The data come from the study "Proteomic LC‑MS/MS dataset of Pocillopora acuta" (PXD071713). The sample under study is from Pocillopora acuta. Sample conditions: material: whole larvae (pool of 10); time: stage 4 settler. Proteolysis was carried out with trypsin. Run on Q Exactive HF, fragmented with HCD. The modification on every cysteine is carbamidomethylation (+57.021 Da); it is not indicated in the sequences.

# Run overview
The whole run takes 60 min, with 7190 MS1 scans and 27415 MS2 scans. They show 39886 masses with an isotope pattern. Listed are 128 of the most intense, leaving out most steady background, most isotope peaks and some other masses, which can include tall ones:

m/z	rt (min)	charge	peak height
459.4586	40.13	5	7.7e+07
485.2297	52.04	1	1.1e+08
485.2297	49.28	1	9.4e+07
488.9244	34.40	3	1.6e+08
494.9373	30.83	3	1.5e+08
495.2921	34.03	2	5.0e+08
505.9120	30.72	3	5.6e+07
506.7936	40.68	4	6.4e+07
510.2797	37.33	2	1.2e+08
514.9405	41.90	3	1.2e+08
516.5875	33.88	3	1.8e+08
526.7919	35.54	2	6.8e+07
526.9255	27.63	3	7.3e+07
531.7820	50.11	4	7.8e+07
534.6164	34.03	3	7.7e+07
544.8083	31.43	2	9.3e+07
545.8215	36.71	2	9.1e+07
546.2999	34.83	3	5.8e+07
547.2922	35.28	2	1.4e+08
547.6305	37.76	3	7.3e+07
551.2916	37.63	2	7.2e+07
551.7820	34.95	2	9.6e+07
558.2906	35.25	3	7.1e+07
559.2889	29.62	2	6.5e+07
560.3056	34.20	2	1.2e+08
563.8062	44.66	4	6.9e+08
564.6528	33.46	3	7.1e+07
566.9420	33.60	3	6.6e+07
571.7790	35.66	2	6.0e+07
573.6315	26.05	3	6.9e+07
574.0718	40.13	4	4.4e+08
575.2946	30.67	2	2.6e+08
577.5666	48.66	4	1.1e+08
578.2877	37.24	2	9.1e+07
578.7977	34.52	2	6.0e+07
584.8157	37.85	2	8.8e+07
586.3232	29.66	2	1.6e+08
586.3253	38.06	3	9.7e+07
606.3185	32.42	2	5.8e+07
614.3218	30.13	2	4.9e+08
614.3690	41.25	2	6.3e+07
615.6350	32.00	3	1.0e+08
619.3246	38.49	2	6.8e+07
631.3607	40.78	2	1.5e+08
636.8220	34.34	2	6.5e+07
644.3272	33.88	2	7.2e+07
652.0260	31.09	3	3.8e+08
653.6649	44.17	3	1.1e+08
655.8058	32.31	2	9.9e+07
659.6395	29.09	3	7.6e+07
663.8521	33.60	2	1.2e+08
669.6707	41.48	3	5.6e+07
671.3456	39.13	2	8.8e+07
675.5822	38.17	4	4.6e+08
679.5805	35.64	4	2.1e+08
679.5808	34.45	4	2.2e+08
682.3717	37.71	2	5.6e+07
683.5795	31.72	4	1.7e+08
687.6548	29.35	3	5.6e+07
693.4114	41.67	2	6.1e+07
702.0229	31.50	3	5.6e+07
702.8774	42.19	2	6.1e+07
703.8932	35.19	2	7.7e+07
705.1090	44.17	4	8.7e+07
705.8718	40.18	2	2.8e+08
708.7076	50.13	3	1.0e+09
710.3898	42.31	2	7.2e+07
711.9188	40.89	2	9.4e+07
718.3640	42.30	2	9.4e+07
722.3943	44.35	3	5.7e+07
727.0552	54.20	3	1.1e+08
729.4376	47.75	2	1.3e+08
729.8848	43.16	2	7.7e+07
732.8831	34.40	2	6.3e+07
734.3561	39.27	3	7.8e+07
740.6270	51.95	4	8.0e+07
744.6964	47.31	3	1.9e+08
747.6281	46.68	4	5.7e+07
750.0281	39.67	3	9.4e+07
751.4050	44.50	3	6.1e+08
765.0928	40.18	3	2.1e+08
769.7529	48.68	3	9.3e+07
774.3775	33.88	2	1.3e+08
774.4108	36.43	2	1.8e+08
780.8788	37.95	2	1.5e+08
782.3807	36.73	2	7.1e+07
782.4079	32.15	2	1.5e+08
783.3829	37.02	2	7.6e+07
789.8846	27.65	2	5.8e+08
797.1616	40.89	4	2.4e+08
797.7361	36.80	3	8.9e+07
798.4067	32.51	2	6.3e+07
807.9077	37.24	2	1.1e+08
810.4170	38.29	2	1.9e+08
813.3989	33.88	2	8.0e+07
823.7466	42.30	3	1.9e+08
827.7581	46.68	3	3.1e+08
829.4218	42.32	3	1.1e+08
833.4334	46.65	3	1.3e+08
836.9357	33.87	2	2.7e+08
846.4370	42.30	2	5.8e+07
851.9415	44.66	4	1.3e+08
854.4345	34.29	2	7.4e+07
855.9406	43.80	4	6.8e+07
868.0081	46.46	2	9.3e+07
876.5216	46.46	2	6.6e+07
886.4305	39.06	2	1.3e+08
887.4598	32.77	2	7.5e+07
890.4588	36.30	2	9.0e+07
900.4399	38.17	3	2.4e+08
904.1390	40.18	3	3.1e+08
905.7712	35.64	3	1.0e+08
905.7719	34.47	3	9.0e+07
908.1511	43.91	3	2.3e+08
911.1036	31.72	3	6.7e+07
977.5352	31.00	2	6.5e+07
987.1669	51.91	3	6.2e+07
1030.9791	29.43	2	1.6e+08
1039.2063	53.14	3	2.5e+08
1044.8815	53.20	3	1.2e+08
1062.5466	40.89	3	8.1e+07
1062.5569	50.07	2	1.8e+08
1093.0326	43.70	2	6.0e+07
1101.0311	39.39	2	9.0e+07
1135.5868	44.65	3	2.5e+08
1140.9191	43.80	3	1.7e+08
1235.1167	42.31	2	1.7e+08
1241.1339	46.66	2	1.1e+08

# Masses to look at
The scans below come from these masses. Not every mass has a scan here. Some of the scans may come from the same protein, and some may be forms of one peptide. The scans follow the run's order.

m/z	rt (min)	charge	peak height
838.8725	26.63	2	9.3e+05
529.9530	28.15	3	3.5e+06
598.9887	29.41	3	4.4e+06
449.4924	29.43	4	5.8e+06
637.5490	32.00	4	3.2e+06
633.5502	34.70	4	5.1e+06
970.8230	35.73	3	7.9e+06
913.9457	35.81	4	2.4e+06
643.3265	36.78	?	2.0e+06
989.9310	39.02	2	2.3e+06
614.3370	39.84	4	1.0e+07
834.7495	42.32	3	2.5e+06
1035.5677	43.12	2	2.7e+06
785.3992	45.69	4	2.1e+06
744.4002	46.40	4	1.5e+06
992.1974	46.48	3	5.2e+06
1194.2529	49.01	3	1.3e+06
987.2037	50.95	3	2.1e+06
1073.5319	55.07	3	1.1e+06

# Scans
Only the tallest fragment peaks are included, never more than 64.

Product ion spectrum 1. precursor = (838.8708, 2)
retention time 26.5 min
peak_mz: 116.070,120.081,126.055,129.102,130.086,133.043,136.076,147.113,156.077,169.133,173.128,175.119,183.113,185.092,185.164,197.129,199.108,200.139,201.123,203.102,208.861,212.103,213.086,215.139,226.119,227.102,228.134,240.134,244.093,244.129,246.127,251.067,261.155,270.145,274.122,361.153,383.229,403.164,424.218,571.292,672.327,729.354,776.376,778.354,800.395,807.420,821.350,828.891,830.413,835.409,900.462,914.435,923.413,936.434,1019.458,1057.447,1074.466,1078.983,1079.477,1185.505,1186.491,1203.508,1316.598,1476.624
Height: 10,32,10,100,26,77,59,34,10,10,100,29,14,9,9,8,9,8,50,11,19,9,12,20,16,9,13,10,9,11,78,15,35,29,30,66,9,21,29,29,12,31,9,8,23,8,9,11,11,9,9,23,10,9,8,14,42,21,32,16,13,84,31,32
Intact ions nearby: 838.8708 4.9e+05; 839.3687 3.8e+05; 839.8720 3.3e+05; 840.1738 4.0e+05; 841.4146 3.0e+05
Annotation: 147.113 = y1 +K; 261.155 = y2 +N; 424.218 = y3 +Y; 571.292 = y4 +F; 672.327 = y5 +T; 729.354 = y6 +G; 800.395 = y7 +A; 914.435 = y8 +N; 1074.466 = y9 +C; 1203.508 = y10 +E; 1316.598 = y11 +I; 1476.624 = y12 +C; 201.123 = b2 +TV; 361.153 = b3 +C; 129.102 = y1-H2O; 130.086 = y1-NH3; 244.129 = y2-NH3; 1057.447 = y9-NH3; 1185.505 = y10-H2O; 1186.491 = y10-NH3; 183.113 = b2-H2O; 173.128 = a2; 246.127 = int. CI-CO; 274.122 = int. CI; 403.164 = int. CIE; 120.081 = F immonium; 133.043 = C(cam) immonium; 136.076 = Y immonium
Candidates:
- TVCIECNAGTFYNK (confidence 99%)
From: HYR domain-containing protein (pdam_00019810, A0A3M6TRM7, Pocillopora damicornis)

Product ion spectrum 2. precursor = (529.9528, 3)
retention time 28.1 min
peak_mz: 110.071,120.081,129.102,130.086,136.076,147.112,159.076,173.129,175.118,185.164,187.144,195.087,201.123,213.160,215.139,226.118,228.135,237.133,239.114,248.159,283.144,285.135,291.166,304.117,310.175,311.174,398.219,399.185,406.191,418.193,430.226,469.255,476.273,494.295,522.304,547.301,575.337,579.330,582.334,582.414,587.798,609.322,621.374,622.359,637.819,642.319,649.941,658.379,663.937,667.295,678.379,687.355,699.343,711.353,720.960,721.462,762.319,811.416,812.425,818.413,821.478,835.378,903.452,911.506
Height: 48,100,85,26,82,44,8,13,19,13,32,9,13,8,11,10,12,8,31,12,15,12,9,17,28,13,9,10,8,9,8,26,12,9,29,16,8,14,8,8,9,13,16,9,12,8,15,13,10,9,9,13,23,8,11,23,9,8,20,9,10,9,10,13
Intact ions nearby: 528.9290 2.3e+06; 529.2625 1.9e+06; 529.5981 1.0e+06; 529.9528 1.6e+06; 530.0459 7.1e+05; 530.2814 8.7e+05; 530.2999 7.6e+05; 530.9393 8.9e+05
Annotation: 147.112 = y1 +K; 248.159 = y2 +T; 476.273 = y4 +EV; 575.337 = y5 +V; 818.413 = y7 +NE; 285.135 = b2 +HF; 398.219 = b3 +I; 469.255 = b4 +A; 582.334 = b5 +L; 129.102 = y1-H2O; 130.086 = y1-NH3; 687.355 = y6-NH3; 110.071 = H immonium; 120.081 = F immonium
Candidates:
- HFIALSTNEVEVTK (confidence 99%)
From: Glucose-6-phosphate isomerase (pdam_00004838, A0A3M6U946, Pocillopora damicornis)

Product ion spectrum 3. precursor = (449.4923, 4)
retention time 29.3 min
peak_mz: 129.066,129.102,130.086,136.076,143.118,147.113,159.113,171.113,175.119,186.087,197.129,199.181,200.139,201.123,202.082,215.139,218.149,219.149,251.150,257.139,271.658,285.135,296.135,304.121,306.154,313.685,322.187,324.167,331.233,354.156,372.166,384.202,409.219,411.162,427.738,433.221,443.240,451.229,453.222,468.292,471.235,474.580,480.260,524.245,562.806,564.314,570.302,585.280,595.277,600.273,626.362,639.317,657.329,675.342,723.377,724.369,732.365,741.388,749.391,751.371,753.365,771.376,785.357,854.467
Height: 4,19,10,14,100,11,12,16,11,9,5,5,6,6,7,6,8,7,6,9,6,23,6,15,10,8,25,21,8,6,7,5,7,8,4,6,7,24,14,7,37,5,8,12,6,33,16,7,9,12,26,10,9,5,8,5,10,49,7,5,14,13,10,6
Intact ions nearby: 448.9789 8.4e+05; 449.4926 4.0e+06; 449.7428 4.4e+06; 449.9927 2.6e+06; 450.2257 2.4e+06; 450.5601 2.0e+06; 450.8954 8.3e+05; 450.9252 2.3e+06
Annotation: 147.113 = y1 +K; 218.149 = y2 +A; 331.233 = y3 +L; 468.292 = y4 +H; 626.362 = y6 +GT; 313.685 = y6^2+; 741.388 = y7 +D; 854.467 = y8 +I; 427.738 = y8^2+; 171.113 = b2 +GL; 129.102 = y1-H2O; 130.086 = y1-NH3; 200.139 = y2-H2O; 201.123 = y2-NH3; 723.377 = y7-H2O; 143.118 = a2; 296.135 = int. GTH; 306.154 = int. SVH-H2O; 324.167 = int. SVH; 384.202 = int. VHF; 409.219 = int. GTHL; 411.162 = int. DGTH
Candidates:
- GLSVHFVSNIDGTHLAK (confidence 99%)
From: Glucose-6-phosphate isomerase (pdam_00004838, A0A3M6U946, Pocillopora damicornis)
Probably co-isolated: HFSVEGQLEFR/3 at m/z 450.23, with 175.119 = y1; 285.135 = b2; 322.187 = y2; 372.166 = b3; 451.229 = y3; 471.235 = b4; 564.314 = y4; 600.273 = b5; 749.391 = y6; 785.357 = b7

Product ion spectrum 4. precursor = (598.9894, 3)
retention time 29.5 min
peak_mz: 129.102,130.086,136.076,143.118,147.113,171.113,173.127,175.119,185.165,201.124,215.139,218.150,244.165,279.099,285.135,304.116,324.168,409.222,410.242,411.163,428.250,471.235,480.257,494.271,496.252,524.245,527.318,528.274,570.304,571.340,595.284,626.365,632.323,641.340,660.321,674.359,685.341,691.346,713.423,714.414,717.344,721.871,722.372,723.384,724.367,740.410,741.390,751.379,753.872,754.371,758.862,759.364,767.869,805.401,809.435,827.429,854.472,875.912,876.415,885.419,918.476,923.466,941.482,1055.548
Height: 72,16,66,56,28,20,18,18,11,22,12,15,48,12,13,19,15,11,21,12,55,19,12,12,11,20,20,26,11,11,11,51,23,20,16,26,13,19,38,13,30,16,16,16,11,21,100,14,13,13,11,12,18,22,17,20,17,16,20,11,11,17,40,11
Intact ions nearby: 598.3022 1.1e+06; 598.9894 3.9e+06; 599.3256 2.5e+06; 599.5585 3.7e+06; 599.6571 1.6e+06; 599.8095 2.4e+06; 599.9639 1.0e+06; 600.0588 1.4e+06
Same neutral mass as scan 3, in a different charge state and at about the same time. Recurring here: that scan's b2, y1, y2, y6, y7 and y8.
Annotation: 147.113 = y1 +K; 218.150 = y2 +A; 626.365 = y6; 741.390 = y7 +D; 854.472 = y8 +I; 1055.548 = y10 +SN; 528.274 = y10^2+; 171.113 = b2 +GL; 494.271 = b5 +SVH; 641.340 = b6 +F; 740.410 = b7 +V; 941.482 = b9 +SN; 129.102 = y1-H2O; 130.086 = y1-NH3; 201.124 = y2-NH3; 723.384 = y7-H2O; 724.367 = y7-NH3; 809.435 = b8-H2O; 923.466 = b9-H2O; 143.118 = a2; 324.168 = int. SVH; 409.222 = int. GTHL; 411.163 = int. DGTH; 471.235 = int. SVHF
Candidates:
- GLSVHFVSNIDGTHLAK (confidence 99%)
From: Glucose-6-phosphate isomerase (pdam_00004838, A0A3M6U946, Pocillopora damicornis)

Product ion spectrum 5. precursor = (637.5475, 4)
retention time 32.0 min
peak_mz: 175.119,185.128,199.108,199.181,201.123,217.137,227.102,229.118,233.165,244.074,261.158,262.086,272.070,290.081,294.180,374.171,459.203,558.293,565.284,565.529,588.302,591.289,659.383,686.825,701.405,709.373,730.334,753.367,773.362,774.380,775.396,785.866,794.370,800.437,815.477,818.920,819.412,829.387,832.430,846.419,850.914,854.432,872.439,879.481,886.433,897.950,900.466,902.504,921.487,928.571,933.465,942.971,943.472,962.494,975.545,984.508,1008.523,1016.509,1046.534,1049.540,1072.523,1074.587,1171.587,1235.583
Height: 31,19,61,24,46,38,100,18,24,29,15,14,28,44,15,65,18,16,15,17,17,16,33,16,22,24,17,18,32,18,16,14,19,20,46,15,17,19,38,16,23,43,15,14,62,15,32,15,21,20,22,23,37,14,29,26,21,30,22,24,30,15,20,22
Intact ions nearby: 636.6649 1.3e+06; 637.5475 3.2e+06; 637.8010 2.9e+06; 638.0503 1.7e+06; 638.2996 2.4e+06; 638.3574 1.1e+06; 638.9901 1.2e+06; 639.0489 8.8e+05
Annotation: 175.119 = y1 +R; 773.362 = y6; 872.439 = y7 +V; 943.472 = y8 +A; 1072.523 = y9 +E; 1235.583 = y10 +Y; 686.825 = y11^2+ +H; 730.334 = y12^2+ +S; 794.370 = y13^2+ +Q; 850.914 = y14^2+ +L; 886.433 = y15^2+ +A; 591.289 = y15^3+; 942.971 = y16^2+ +I; 1016.509 = y17^2+ +F; 753.367 = y19^3+ +PE; 565.284 = y19^4+; 290.081 = b2 +EC; 709.373 = y6-CH4SO; 854.432 = y7-H2O; 879.481 = y8-CH4SO; 1008.523 = y9-CH4SO; 1171.587 = y10-CH4SO; 785.866 = y13-NH3^2+; 984.508 = y17-CH4SO^2+; 272.070 = b2-H2O; 262.086 = a2; 374.171 = int. PEF; 558.293 = int. PEFIA; 565.529 = y19^4+ M+1
Candidates:
- ECPEFIALQSHYEAVSNLHM(+15.99)R (confidence 99%)
From: Glucose-6-phosphate isomerase (pdam_00004838, A0A3M6U946, Pocillopora damicornis)

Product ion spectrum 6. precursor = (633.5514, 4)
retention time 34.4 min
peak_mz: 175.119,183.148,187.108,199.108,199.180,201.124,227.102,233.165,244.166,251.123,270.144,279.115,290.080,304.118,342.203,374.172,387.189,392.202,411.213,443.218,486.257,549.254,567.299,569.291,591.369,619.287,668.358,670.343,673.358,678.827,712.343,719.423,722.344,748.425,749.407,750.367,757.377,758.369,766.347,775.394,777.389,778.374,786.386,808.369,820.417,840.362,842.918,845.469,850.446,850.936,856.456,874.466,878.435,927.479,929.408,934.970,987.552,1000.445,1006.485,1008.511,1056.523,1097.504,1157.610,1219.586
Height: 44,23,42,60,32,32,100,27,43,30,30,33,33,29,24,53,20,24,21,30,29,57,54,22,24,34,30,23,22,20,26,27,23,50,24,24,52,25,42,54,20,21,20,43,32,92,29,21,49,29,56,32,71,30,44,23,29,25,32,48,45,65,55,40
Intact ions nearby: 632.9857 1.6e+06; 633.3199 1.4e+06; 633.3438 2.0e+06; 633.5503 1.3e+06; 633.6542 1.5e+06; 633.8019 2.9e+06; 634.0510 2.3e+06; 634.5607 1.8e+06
Relative to scan 5, this peptide measures about 15.98 Da lighter. Recurring here: that scan's b2 and y1. Shifted by that mass: that scan's y6 to 757.377, y7 to 856.456, y8 to 927.479, y9 to 1056.523, y10 to 1219.586.
Annotation: 175.119 = y1 +R; 443.218 = y3 +HM; 670.343 = y5 +NL; 757.377 = y6 +S; 856.456 = y7 +V; 927.479 = y8 +A; 1056.523 = y9 +E; 1219.586 = y10 +Y; 678.827 = y11^2+ +H; 722.344 = y12^2+ +S; 842.918 = y14^2+ +LQ; 878.435 = y15^2+ +A; 934.970 = y16^2+ +I; 1008.511 = y17^2+ +F; 290.080 = b2 +EC; 270.144 = y4-NH3^2+; 374.172 = int. PEF; 387.189 = int. EAVS
Candidates:
- ECPEFIALQSHYEAVSNLHMR (confidence 99%)
From: Glucose-6-phosphate isomerase (pdam_00004838, A0A3M6U946, Pocillopora damicornis)

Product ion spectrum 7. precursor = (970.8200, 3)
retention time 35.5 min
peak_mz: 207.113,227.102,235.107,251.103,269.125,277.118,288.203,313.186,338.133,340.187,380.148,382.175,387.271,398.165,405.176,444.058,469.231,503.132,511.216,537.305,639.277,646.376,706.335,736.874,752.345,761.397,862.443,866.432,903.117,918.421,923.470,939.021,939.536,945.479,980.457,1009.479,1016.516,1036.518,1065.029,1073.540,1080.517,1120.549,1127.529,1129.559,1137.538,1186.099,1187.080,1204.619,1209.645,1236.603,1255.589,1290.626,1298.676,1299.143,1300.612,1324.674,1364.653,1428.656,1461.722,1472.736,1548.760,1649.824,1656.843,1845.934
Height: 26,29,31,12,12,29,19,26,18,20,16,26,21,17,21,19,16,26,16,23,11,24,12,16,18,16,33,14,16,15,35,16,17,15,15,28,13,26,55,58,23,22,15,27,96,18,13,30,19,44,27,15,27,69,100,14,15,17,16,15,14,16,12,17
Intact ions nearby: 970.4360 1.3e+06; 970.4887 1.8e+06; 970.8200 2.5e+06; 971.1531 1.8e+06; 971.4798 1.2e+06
Annotation: 537.305 = y4; 1209.645 = y11; 1324.674 = y12 +D; 1461.722 = y13 +H; 1548.760 = y14 +S; 1649.824 = y15 +T; 1845.934 = y17 +PV; 923.470 = y17^2+; 1036.518 = y19^2+ +PE; 1065.029 = y20^2+ +G; 1129.559 = y21^2+ +E; 1186.099 = y22^2+ +L; 1299.143 = y24^2+ +PE; 313.186 = b3 +AIQ; 1187.080 = b23^2+; 866.432 = y16-NH3^2+; 1120.549 = y21-H2O^2+; 1290.626 = y24-NH3^2+; 340.187 = int. PEL; 469.231 = int. PELE
Candidates:
- AIQPELEGPEPVTSHDSSTNGLINYIK picked at isotope +1 (confidence 90%)
From: Glucose-6-phosphate isomerase (pdam_00004838, A0A3M6U946, Pocillopora damicornis)

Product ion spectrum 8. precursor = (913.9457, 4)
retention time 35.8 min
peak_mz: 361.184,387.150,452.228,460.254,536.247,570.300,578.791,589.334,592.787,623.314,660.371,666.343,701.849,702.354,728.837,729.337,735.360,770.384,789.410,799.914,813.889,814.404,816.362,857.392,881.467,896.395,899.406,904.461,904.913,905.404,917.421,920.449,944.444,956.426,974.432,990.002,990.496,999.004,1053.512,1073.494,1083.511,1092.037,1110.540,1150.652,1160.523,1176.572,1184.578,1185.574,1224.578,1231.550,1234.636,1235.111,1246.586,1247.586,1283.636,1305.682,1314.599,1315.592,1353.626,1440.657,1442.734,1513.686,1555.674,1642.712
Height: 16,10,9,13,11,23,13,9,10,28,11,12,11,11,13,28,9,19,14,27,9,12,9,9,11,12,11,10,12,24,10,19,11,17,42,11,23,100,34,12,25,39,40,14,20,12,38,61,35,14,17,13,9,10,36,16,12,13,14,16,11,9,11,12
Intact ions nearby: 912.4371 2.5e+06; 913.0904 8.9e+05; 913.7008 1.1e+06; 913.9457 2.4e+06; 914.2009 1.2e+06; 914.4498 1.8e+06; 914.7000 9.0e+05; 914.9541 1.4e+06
Annotation: 570.300 = y5; 1234.636 = y10; 1305.682 = y11 +A; 1442.734 = y12 +H; 999.004 = y18^2+; 666.343 = y18^3+; 1092.037 = y20^2+ +GE; 452.228 = b5; 729.337 = b7 +NY; 816.362 = b8 +S; 917.421 = b9 +T; 974.432 = b10 +G; 536.247 = b11^2+ +P; 1184.578 = b12 +I; 592.787 = b12^2+; 1283.636 = b13 +V; 735.360 = b14^2+ +W; 990.002 = y18-H2O^2+; 990.496 = y18-NH3^2+; 1083.511 = y20-NH3^2+; 1176.572 = y21-NH3^2+; 899.406 = b9-H2O; 956.426 = b10-H2O; 1185.574 = b12 M+1
Candidates:
- SGAHVNYSTGPIVWGEPGTNGQHAFYQLIHQGTK picked at isotope +1 (confidence 85%)
- another sequence or form (confidence 15%)
From: Glucose-6-phosphate isomerase (pdam_00004838, A0A3M6U946, Pocillopora damicornis)

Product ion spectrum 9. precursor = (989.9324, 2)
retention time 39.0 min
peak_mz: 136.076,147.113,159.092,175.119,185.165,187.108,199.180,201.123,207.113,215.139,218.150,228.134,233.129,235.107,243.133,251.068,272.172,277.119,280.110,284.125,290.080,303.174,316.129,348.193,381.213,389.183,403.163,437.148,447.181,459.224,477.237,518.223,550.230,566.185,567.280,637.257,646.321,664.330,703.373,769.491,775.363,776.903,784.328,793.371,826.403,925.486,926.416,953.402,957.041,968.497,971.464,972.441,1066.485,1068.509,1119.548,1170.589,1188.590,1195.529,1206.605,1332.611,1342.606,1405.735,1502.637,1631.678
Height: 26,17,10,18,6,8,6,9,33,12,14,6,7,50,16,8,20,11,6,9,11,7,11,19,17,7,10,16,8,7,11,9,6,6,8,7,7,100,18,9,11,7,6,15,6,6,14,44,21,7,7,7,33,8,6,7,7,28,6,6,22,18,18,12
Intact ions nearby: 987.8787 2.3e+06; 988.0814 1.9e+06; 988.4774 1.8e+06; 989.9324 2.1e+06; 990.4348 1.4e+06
Annotation: 147.113 = y1 +K; 218.150 = y2 +A; 381.213 = y3 +Y; 567.280 = y5 +GE; 664.330 = y6 +P; 793.371 = y7 +E; 953.402 = y8 +C; 1066.485 = y9 +I; 1195.529 = y10 +E; 1342.606 = y11 +F; 1502.637 = y12 +C; 1631.678 = y13 +E; 235.107 = b2 +SF; 348.193 = b3 +I; 477.237 = b4 +E; 637.257 = b5 +C; 784.328 = b6 +F; 201.123 = y2-NH3; 646.321 = y6-H2O; 775.363 = y7-H2O; 459.224 = b4-H2O; 207.113 = a2; 215.139 = int. IE-CO; 243.133 = int. IE; 277.119 = int. FE; 284.125 = int. EPG; 290.080 = int. EC; 403.163 = int. IEC; 437.148 = int. ECF; 518.223 = int. PGEYA; 550.230 = int. FIEC; 136.076 = Y immonium
Candidates:
- SFIECFEICEPGEYAK (confidence 99%)
From: HYR domain-containing protein (pdam_00019810, A0A3M6TRM7, Pocillopora damicornis)

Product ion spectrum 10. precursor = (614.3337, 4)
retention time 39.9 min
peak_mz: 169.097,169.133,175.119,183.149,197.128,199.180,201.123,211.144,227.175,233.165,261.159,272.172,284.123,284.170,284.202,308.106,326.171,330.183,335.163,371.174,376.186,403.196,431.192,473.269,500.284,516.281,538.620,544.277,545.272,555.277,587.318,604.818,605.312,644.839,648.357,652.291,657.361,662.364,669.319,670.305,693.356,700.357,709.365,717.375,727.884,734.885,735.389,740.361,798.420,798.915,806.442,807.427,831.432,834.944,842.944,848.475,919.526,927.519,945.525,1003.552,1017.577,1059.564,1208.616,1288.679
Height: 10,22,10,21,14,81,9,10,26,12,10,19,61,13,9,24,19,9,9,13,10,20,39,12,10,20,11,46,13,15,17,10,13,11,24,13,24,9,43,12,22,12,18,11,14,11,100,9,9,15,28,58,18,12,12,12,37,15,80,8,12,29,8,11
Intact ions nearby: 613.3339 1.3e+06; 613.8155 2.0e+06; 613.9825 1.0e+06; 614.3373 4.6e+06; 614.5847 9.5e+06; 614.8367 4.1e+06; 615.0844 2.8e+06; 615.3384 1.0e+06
Annotation: 284.170 = y2 +HK; 648.357 = y6; 735.389 = y7 +S; 848.475 = y8 +I; 945.525 = y9 +P; 473.269 = y9^2+; 1059.564 = y10 +N; 1288.679 = y12 +TQ; 644.839 = y12^2+; 709.365 = y13^2+ +E; 807.427 = y15^2+ +PV; 538.620 = y15^3+; 842.944 = y16^2+ +A; 227.175 = b2 +II; 657.361 = b6; 717.375 = y7-H2O; 927.519 = y9-H2O; 700.357 = y13-H2O^2+; 798.420 = y15-H2O^2+; 798.915 = y15-NH3^2+; 199.180 = a2; 169.097 = int. PA; 169.133 = int. PV-CO; 183.149 = int. IP-CO; 197.128 = int. PV; 201.123 = int. IS; 211.144 = int. IP; 233.165 = int. FL-CO; 261.159 = int. FL; 284.123 = int. PAD; 326.171 = int. PVE; 376.186 = int. DFL; 431.192 = int. PADF; 544.277 = int. PADFL; 555.277 = int. PVETQ; 669.319 = int. PVETQN
Candidates:
- IIPADFLAPVETQNPISGGLHHK (confidence 99%)
From: Glucose-6-phosphate isomerase (pdam_00004838, A0A3M6U946, Pocillopora damicornis)

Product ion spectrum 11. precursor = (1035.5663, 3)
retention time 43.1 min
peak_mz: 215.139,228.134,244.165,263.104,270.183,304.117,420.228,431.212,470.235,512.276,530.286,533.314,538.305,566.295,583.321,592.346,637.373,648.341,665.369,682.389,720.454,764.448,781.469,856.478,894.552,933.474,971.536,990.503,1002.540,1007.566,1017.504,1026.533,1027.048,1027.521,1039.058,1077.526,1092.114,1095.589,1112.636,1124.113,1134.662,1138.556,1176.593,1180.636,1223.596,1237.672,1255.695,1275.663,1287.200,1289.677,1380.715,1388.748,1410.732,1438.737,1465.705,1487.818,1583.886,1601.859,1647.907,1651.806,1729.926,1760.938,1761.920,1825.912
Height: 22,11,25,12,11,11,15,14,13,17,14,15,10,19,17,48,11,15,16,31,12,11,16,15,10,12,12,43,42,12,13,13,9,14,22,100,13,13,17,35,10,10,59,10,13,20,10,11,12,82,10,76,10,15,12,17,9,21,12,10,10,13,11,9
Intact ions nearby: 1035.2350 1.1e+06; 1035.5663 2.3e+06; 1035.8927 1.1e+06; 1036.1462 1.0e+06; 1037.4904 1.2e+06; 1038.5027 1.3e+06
Annotation: 592.346 = y5; 720.454 = y6 +K; 1134.662 = y10; 1647.907 = y15; 1039.058 = y20^2+; 1095.589 = y21^2+ +I; 1124.113 = y22^2+ +G; 1180.636 = y23^2+ +I; 1237.672 = y24^2+ +N; 1287.200 = y25^2+ +V; 215.139 = b2 +TI; 431.212 = b4 +TD; 530.286 = b5 +V; 856.478 = b8 +VNI; 1092.114 = y22-CH4SO^2+; 512.276 = b5-H2O; 1438.737 = b15-NH3; 228.134 = int. GIG
Candidates:
- TITDVVNIGIGGSDLGPLM(+15.99)VTEALKPYGKK picked at isotope +2 (confidence 85%)
- another sequence or form (confidence 15%)
From: Glucose-6-phosphate isomerase (pdam_00004838, A0A3M6U946, Pocillopora damicornis)

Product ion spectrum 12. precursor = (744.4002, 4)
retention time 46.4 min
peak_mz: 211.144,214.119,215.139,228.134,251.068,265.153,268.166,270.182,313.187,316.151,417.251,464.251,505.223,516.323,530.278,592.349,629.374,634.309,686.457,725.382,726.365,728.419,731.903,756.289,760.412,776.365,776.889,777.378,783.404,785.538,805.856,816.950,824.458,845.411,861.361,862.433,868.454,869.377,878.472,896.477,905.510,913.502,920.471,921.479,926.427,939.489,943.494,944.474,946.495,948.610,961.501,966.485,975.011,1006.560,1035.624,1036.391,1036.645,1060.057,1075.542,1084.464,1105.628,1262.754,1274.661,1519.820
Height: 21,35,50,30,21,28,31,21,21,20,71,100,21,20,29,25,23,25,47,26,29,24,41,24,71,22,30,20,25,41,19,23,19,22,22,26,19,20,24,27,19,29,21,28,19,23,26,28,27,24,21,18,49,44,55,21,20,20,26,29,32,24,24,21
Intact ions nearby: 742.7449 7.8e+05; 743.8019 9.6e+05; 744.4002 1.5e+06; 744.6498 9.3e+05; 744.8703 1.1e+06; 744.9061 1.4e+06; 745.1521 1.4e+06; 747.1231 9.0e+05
Annotation: 464.251 = y4; 592.349 = y5 +K; 905.510 = y8 +EAL; 1006.560 = y9 +T; 1105.628 = y10 +V; 731.903 = y13^2+ +PLM(+15.99); 1519.820 = y14 +G; 760.412 = y14^2+; 816.950 = y15^2+ +L; 946.495 = y18^2+ +GSD; 975.011 = y19^2+ +G; 1060.057 = y21^2+ +GI; 215.139 = b2 +TI; 530.278 = b5 +TDV; 913.502 = b9; 728.419 = y14-CH4SO^2+; 966.485 = y19-NH3^2+; 725.382 = b7-H2O; 726.365 = b7-NH3; 896.477 = b9-NH3; 228.134 = int. GIG; 268.166 = int. LGP; 313.187 = int. VVN; 316.151 = int. TDV
Candidates:
- TITDVVNIGIGGSDLGPLM(+15.99)VTEALKPYGK (confidence 99%)
From: Glucose-6-phosphate isomerase (pdam_00004838, A0A3M6U946, Pocillopora damicornis)

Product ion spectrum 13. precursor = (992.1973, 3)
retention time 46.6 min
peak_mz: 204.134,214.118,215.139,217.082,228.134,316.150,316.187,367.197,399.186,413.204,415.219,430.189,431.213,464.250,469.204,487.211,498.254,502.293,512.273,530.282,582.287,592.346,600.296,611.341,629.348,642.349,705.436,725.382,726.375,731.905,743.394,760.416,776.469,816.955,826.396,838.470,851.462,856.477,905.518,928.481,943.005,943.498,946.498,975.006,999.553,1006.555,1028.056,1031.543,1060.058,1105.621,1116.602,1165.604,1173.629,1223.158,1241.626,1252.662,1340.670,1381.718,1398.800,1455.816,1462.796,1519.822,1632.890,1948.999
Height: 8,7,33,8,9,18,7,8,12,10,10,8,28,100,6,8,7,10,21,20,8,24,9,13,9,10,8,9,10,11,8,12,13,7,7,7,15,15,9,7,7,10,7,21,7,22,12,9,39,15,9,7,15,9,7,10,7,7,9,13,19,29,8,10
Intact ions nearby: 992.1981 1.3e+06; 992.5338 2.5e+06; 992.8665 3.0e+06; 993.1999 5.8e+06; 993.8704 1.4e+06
The same neutral mass as scan 12, in a different charge state and at about the same time. Shared peaks include scan 12's y10, y13^2+, y14, y14^2+, y15^2+, y18^2+, y19^2+ and y21^2+.
Annotation: 204.134 = y2 +GK; 367.197 = y3 +Y; 464.250 = y4 +P; 592.346 = y5 +K; 705.436 = y6 +L; 776.469 = y7 +A; 905.518 = y8 +E; 1006.555 = y9 +T; 1105.621 = y10 +V; 1252.662 = y11 +M(+15.99); 1462.796 = y13 +PL; 731.905 = y13^2+; 1519.822 = y14 +G; 760.416 = y14^2+; 1632.890 = y15 +L; 816.955 = y15^2+; 946.498 = y18^2+ +GSD; 1948.999 = y19 +G; 975.006 = y19^2+; 1031.543 = y20^2+ +I; 1060.058 = y21^2+ +G; 1116.602 = y22^2+ +I; 1173.629 = y23^2+ +N; 1223.158 = y24^2+ +V; 215.139 = b2 +TI; 316.187 = b3 +T; 431.213 = b4 +D; 530.282 = b5 +V; 629.348 = b6 +V; 743.394 = b7 +N; 856.477 = b8 +I; 1398.800 = y13-CH4SO; 1455.816 = y14-CH4SO; 943.005 = y19-CH4SO^2+; 999.553 = y20-CH4SO^2+; 1028.056 = y21-CH4SO^2+; 413.204 = b4-H2O; 512.273 = b5-H2O; 611.341 = b6-H2O; 725.382 = b7-H2O; 726.375 = b7-NH3; 838.470 = b8-H2O; 214.118 = int. VN; 217.082 = int. TD; 228.134 = int. NI; 316.150 = int. TDV; 415.219 = int. TDVV
Candidates:
- TITDVVNIGIGGSDLGPLM(+15.99)VTEALKPYGK (confidence 99%)
From: Glucose-6-phosphate isomerase (pdam_00004838, A0A3M6U946, Pocillopora damicornis)

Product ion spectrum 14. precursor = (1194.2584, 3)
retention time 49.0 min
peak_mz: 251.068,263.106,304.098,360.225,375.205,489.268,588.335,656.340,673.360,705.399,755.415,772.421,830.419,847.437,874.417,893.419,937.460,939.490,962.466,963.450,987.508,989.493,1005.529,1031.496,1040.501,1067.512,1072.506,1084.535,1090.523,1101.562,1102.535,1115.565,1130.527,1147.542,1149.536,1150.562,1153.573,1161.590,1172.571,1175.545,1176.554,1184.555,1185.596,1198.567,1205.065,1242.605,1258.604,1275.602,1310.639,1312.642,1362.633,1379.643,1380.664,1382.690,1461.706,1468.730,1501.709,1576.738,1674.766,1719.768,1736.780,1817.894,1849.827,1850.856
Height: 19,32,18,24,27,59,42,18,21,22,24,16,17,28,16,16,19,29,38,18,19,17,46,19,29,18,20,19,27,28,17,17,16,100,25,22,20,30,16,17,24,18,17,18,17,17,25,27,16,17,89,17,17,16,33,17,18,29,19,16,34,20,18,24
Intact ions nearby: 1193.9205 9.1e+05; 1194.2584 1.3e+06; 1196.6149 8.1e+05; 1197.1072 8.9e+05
Annotation: 360.225 = y3 +NVK; 489.268 = y4 +E; 588.335 = y5 +V; 847.437 = y7 +CV; 962.466 = y8 +D; 1090.523 = y9 +Q; 1147.542 = y10 +G; 1275.602 = y11 +Q; 1362.633 = y12 +S; 1461.706 = y13 +V; 1576.738 = y14 +D; 1736.780 = y15 +C; 1849.827 = y16 +L; 375.205 = b3 +LNF; 673.360 = b6 +LNA; 1101.562 = b10; 830.419 = y7-NH3; 1072.506 = y9-H2O; 1130.527 = y10-NH3; 656.340 = b6-NH3; 755.415 = b7-NH3; 1084.535 = b10-NH3
Candidates:
- LNFLNAVQNSPLANYALCDVSQGQDCVVENVK picked at isotope +1 (confidence 80%)
- LNFLNAVQNSPLAN(+0.98)YALCDVSQGQDCVVENVK (confidence 5%)
- another sequence or form (confidence 15%)
Deamidation and a 13C precursor both add about 1 Da.
From: HYR domain-containing protein (pdam_00019810, A0A3M6TRM7, Pocillopora damicornis)

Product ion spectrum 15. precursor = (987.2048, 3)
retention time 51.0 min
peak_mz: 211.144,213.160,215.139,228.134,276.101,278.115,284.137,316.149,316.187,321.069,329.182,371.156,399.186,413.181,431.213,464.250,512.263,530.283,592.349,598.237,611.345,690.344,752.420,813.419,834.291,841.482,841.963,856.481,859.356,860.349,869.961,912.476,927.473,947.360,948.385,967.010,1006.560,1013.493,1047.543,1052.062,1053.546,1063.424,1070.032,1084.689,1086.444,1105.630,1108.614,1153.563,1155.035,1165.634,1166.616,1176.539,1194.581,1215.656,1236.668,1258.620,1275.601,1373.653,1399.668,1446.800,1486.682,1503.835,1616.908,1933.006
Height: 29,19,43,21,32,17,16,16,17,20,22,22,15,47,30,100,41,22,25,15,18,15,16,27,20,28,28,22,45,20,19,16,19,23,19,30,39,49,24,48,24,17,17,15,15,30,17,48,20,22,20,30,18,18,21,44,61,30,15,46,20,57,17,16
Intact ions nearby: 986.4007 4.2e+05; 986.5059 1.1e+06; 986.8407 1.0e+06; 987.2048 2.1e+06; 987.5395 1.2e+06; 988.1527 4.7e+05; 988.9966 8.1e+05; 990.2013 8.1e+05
Annotation: 464.250 = y4; 592.349 = y5 +K; 1006.560 = y9; 1105.630 = y10 +V; 1236.668 = y11 +M; 1446.800 = y13 +PL; 1503.835 = y14 +G; 752.420 = y14^2+; 1616.908 = y15 +L; 1933.006 = y19; 967.010 = y19^2+; 1052.062 = y21^2+ +GI; 1108.614 = y22^2+ +I; 1165.634 = y23^2+ +N; 215.139 = b2 +TI; 316.187 = b3 +T; 431.213 = b4 +D; 530.283 = b5 +V; 856.481 = b8 +VNI; 611.345 = b6-H2O; 228.134 = int. GIG; 316.149 = int. TDV
Candidates:
- TITDVVNIGIGGSDLGPLMVTEALKPYGK picked at isotope +1 (confidence 99%)
From: Glucose-6-phosphate isomerase (pdam_00004838, A0A3M6U946, Pocillopora damicornis)

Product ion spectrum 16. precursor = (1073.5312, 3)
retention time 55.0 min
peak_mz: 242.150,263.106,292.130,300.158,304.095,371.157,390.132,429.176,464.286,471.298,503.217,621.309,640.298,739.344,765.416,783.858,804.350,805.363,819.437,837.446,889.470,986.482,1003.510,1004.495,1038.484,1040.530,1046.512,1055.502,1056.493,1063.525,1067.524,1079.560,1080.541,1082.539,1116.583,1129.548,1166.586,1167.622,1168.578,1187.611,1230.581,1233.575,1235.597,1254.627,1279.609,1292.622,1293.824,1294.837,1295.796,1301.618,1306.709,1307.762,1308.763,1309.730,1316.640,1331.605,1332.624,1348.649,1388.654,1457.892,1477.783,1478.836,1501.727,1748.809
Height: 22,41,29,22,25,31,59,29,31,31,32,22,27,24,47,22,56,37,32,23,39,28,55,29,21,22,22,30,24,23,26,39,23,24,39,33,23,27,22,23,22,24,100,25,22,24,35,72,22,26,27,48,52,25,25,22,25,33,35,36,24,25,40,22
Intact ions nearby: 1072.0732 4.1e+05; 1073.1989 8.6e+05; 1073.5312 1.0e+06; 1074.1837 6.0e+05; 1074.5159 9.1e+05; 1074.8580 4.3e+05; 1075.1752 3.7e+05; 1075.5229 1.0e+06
Annotation: none
Candidates: no confident match

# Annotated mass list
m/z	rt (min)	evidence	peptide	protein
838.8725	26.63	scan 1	TVCIECNAGTFYNK	HYR domain-containing protein (A0A3M6TRM7)
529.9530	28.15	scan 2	HFIALSTNEVEVTK	Glucose-6-phosphate isomerase (A0A3M6U946)
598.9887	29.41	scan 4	GLSVHFVSNIDGTHLAK	Glucose-6-phosphate isomerase (A0A3M6U946)
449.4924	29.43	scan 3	GLSVHFVSNIDGTHLAK	Glucose-6-phosphate isomerase (A0A3M6U946)
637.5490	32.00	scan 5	ECPEFIALQSHYEAVSNLHM(+15.99)R	Glucose-6-phosphate isomerase (A0A3M6U946)
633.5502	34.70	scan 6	ECPEFIALQSHYEAVSNLHMR	Glucose-6-phosphate isomerase (A0A3M6U946)
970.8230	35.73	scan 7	AIQPELEGPEPVTSHDSSTNGLINYIK picked at isotope +1	Glucose-6-phosphate isomerase (A0A3M6U946)
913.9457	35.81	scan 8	SGAHVNYSTGPIVWGEPGTNGQHAFYQLIHQGTK picked at isotope +1	Glucose-6-phosphate isomerase (A0A3M6U946)
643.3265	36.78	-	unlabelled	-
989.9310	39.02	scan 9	SFIECFEICEPGEYAK	HYR domain-containing protein (A0A3M6TRM7)
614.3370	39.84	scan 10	IIPADFLAPVETQNPISGGLHHK	Glucose-6-phosphate isomerase (A0A3M6U946)
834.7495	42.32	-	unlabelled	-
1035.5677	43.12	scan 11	TITDVVNIGIGGSDLGPLM(+15.99)VTEALKPYGKK picked at isotope +2	Glucose-6-phosphate isomerase (A0A3M6U946)
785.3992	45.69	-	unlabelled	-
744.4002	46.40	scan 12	TITDVVNIGIGGSDLGPLM(+15.99)VTEALKPYGK	Glucose-6-phosphate isomerase (A0A3M6U946)
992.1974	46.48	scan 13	TITDVVNIGIGGSDLGPLM(+15.99)VTEALKPYGK	Glucose-6-phosphate isomerase (A0A3M6U946)
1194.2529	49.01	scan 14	LNFLNAVQNSPLANYALCDVSQGQDCVVENVK picked at isotope +1 (uncertain)	HYR domain-containing protein (A0A3M6TRM7)
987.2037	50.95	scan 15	TITDVVNIGIGGSDLGPLMVTEALKPYGK picked at isotope +1	Glucose-6-phosphate isomerase (A0A3M6U946)
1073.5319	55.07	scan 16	unlabelled	-

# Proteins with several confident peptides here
- Scans 1, 9 and 14: 3 peptides of HYR domain-containing protein (pdam_00019810, A0A3M6TRM7, Pocillopora damicornis). These scans cover residues 723-754, 851-864 and 902-917 of its 957 residues.
- Scans 2, 3, 4, 5, 6, 7, 8, 10, 11, 12, 13 and 15: 8 peptides of Glucose-6-phosphate isomerase (pdam_00004838, A0A3M6U946, Pocillopora damicornis). These scans cover residues 18-38, 159-205, 253-266, 367-423 and 524-550 of its 1434 residues.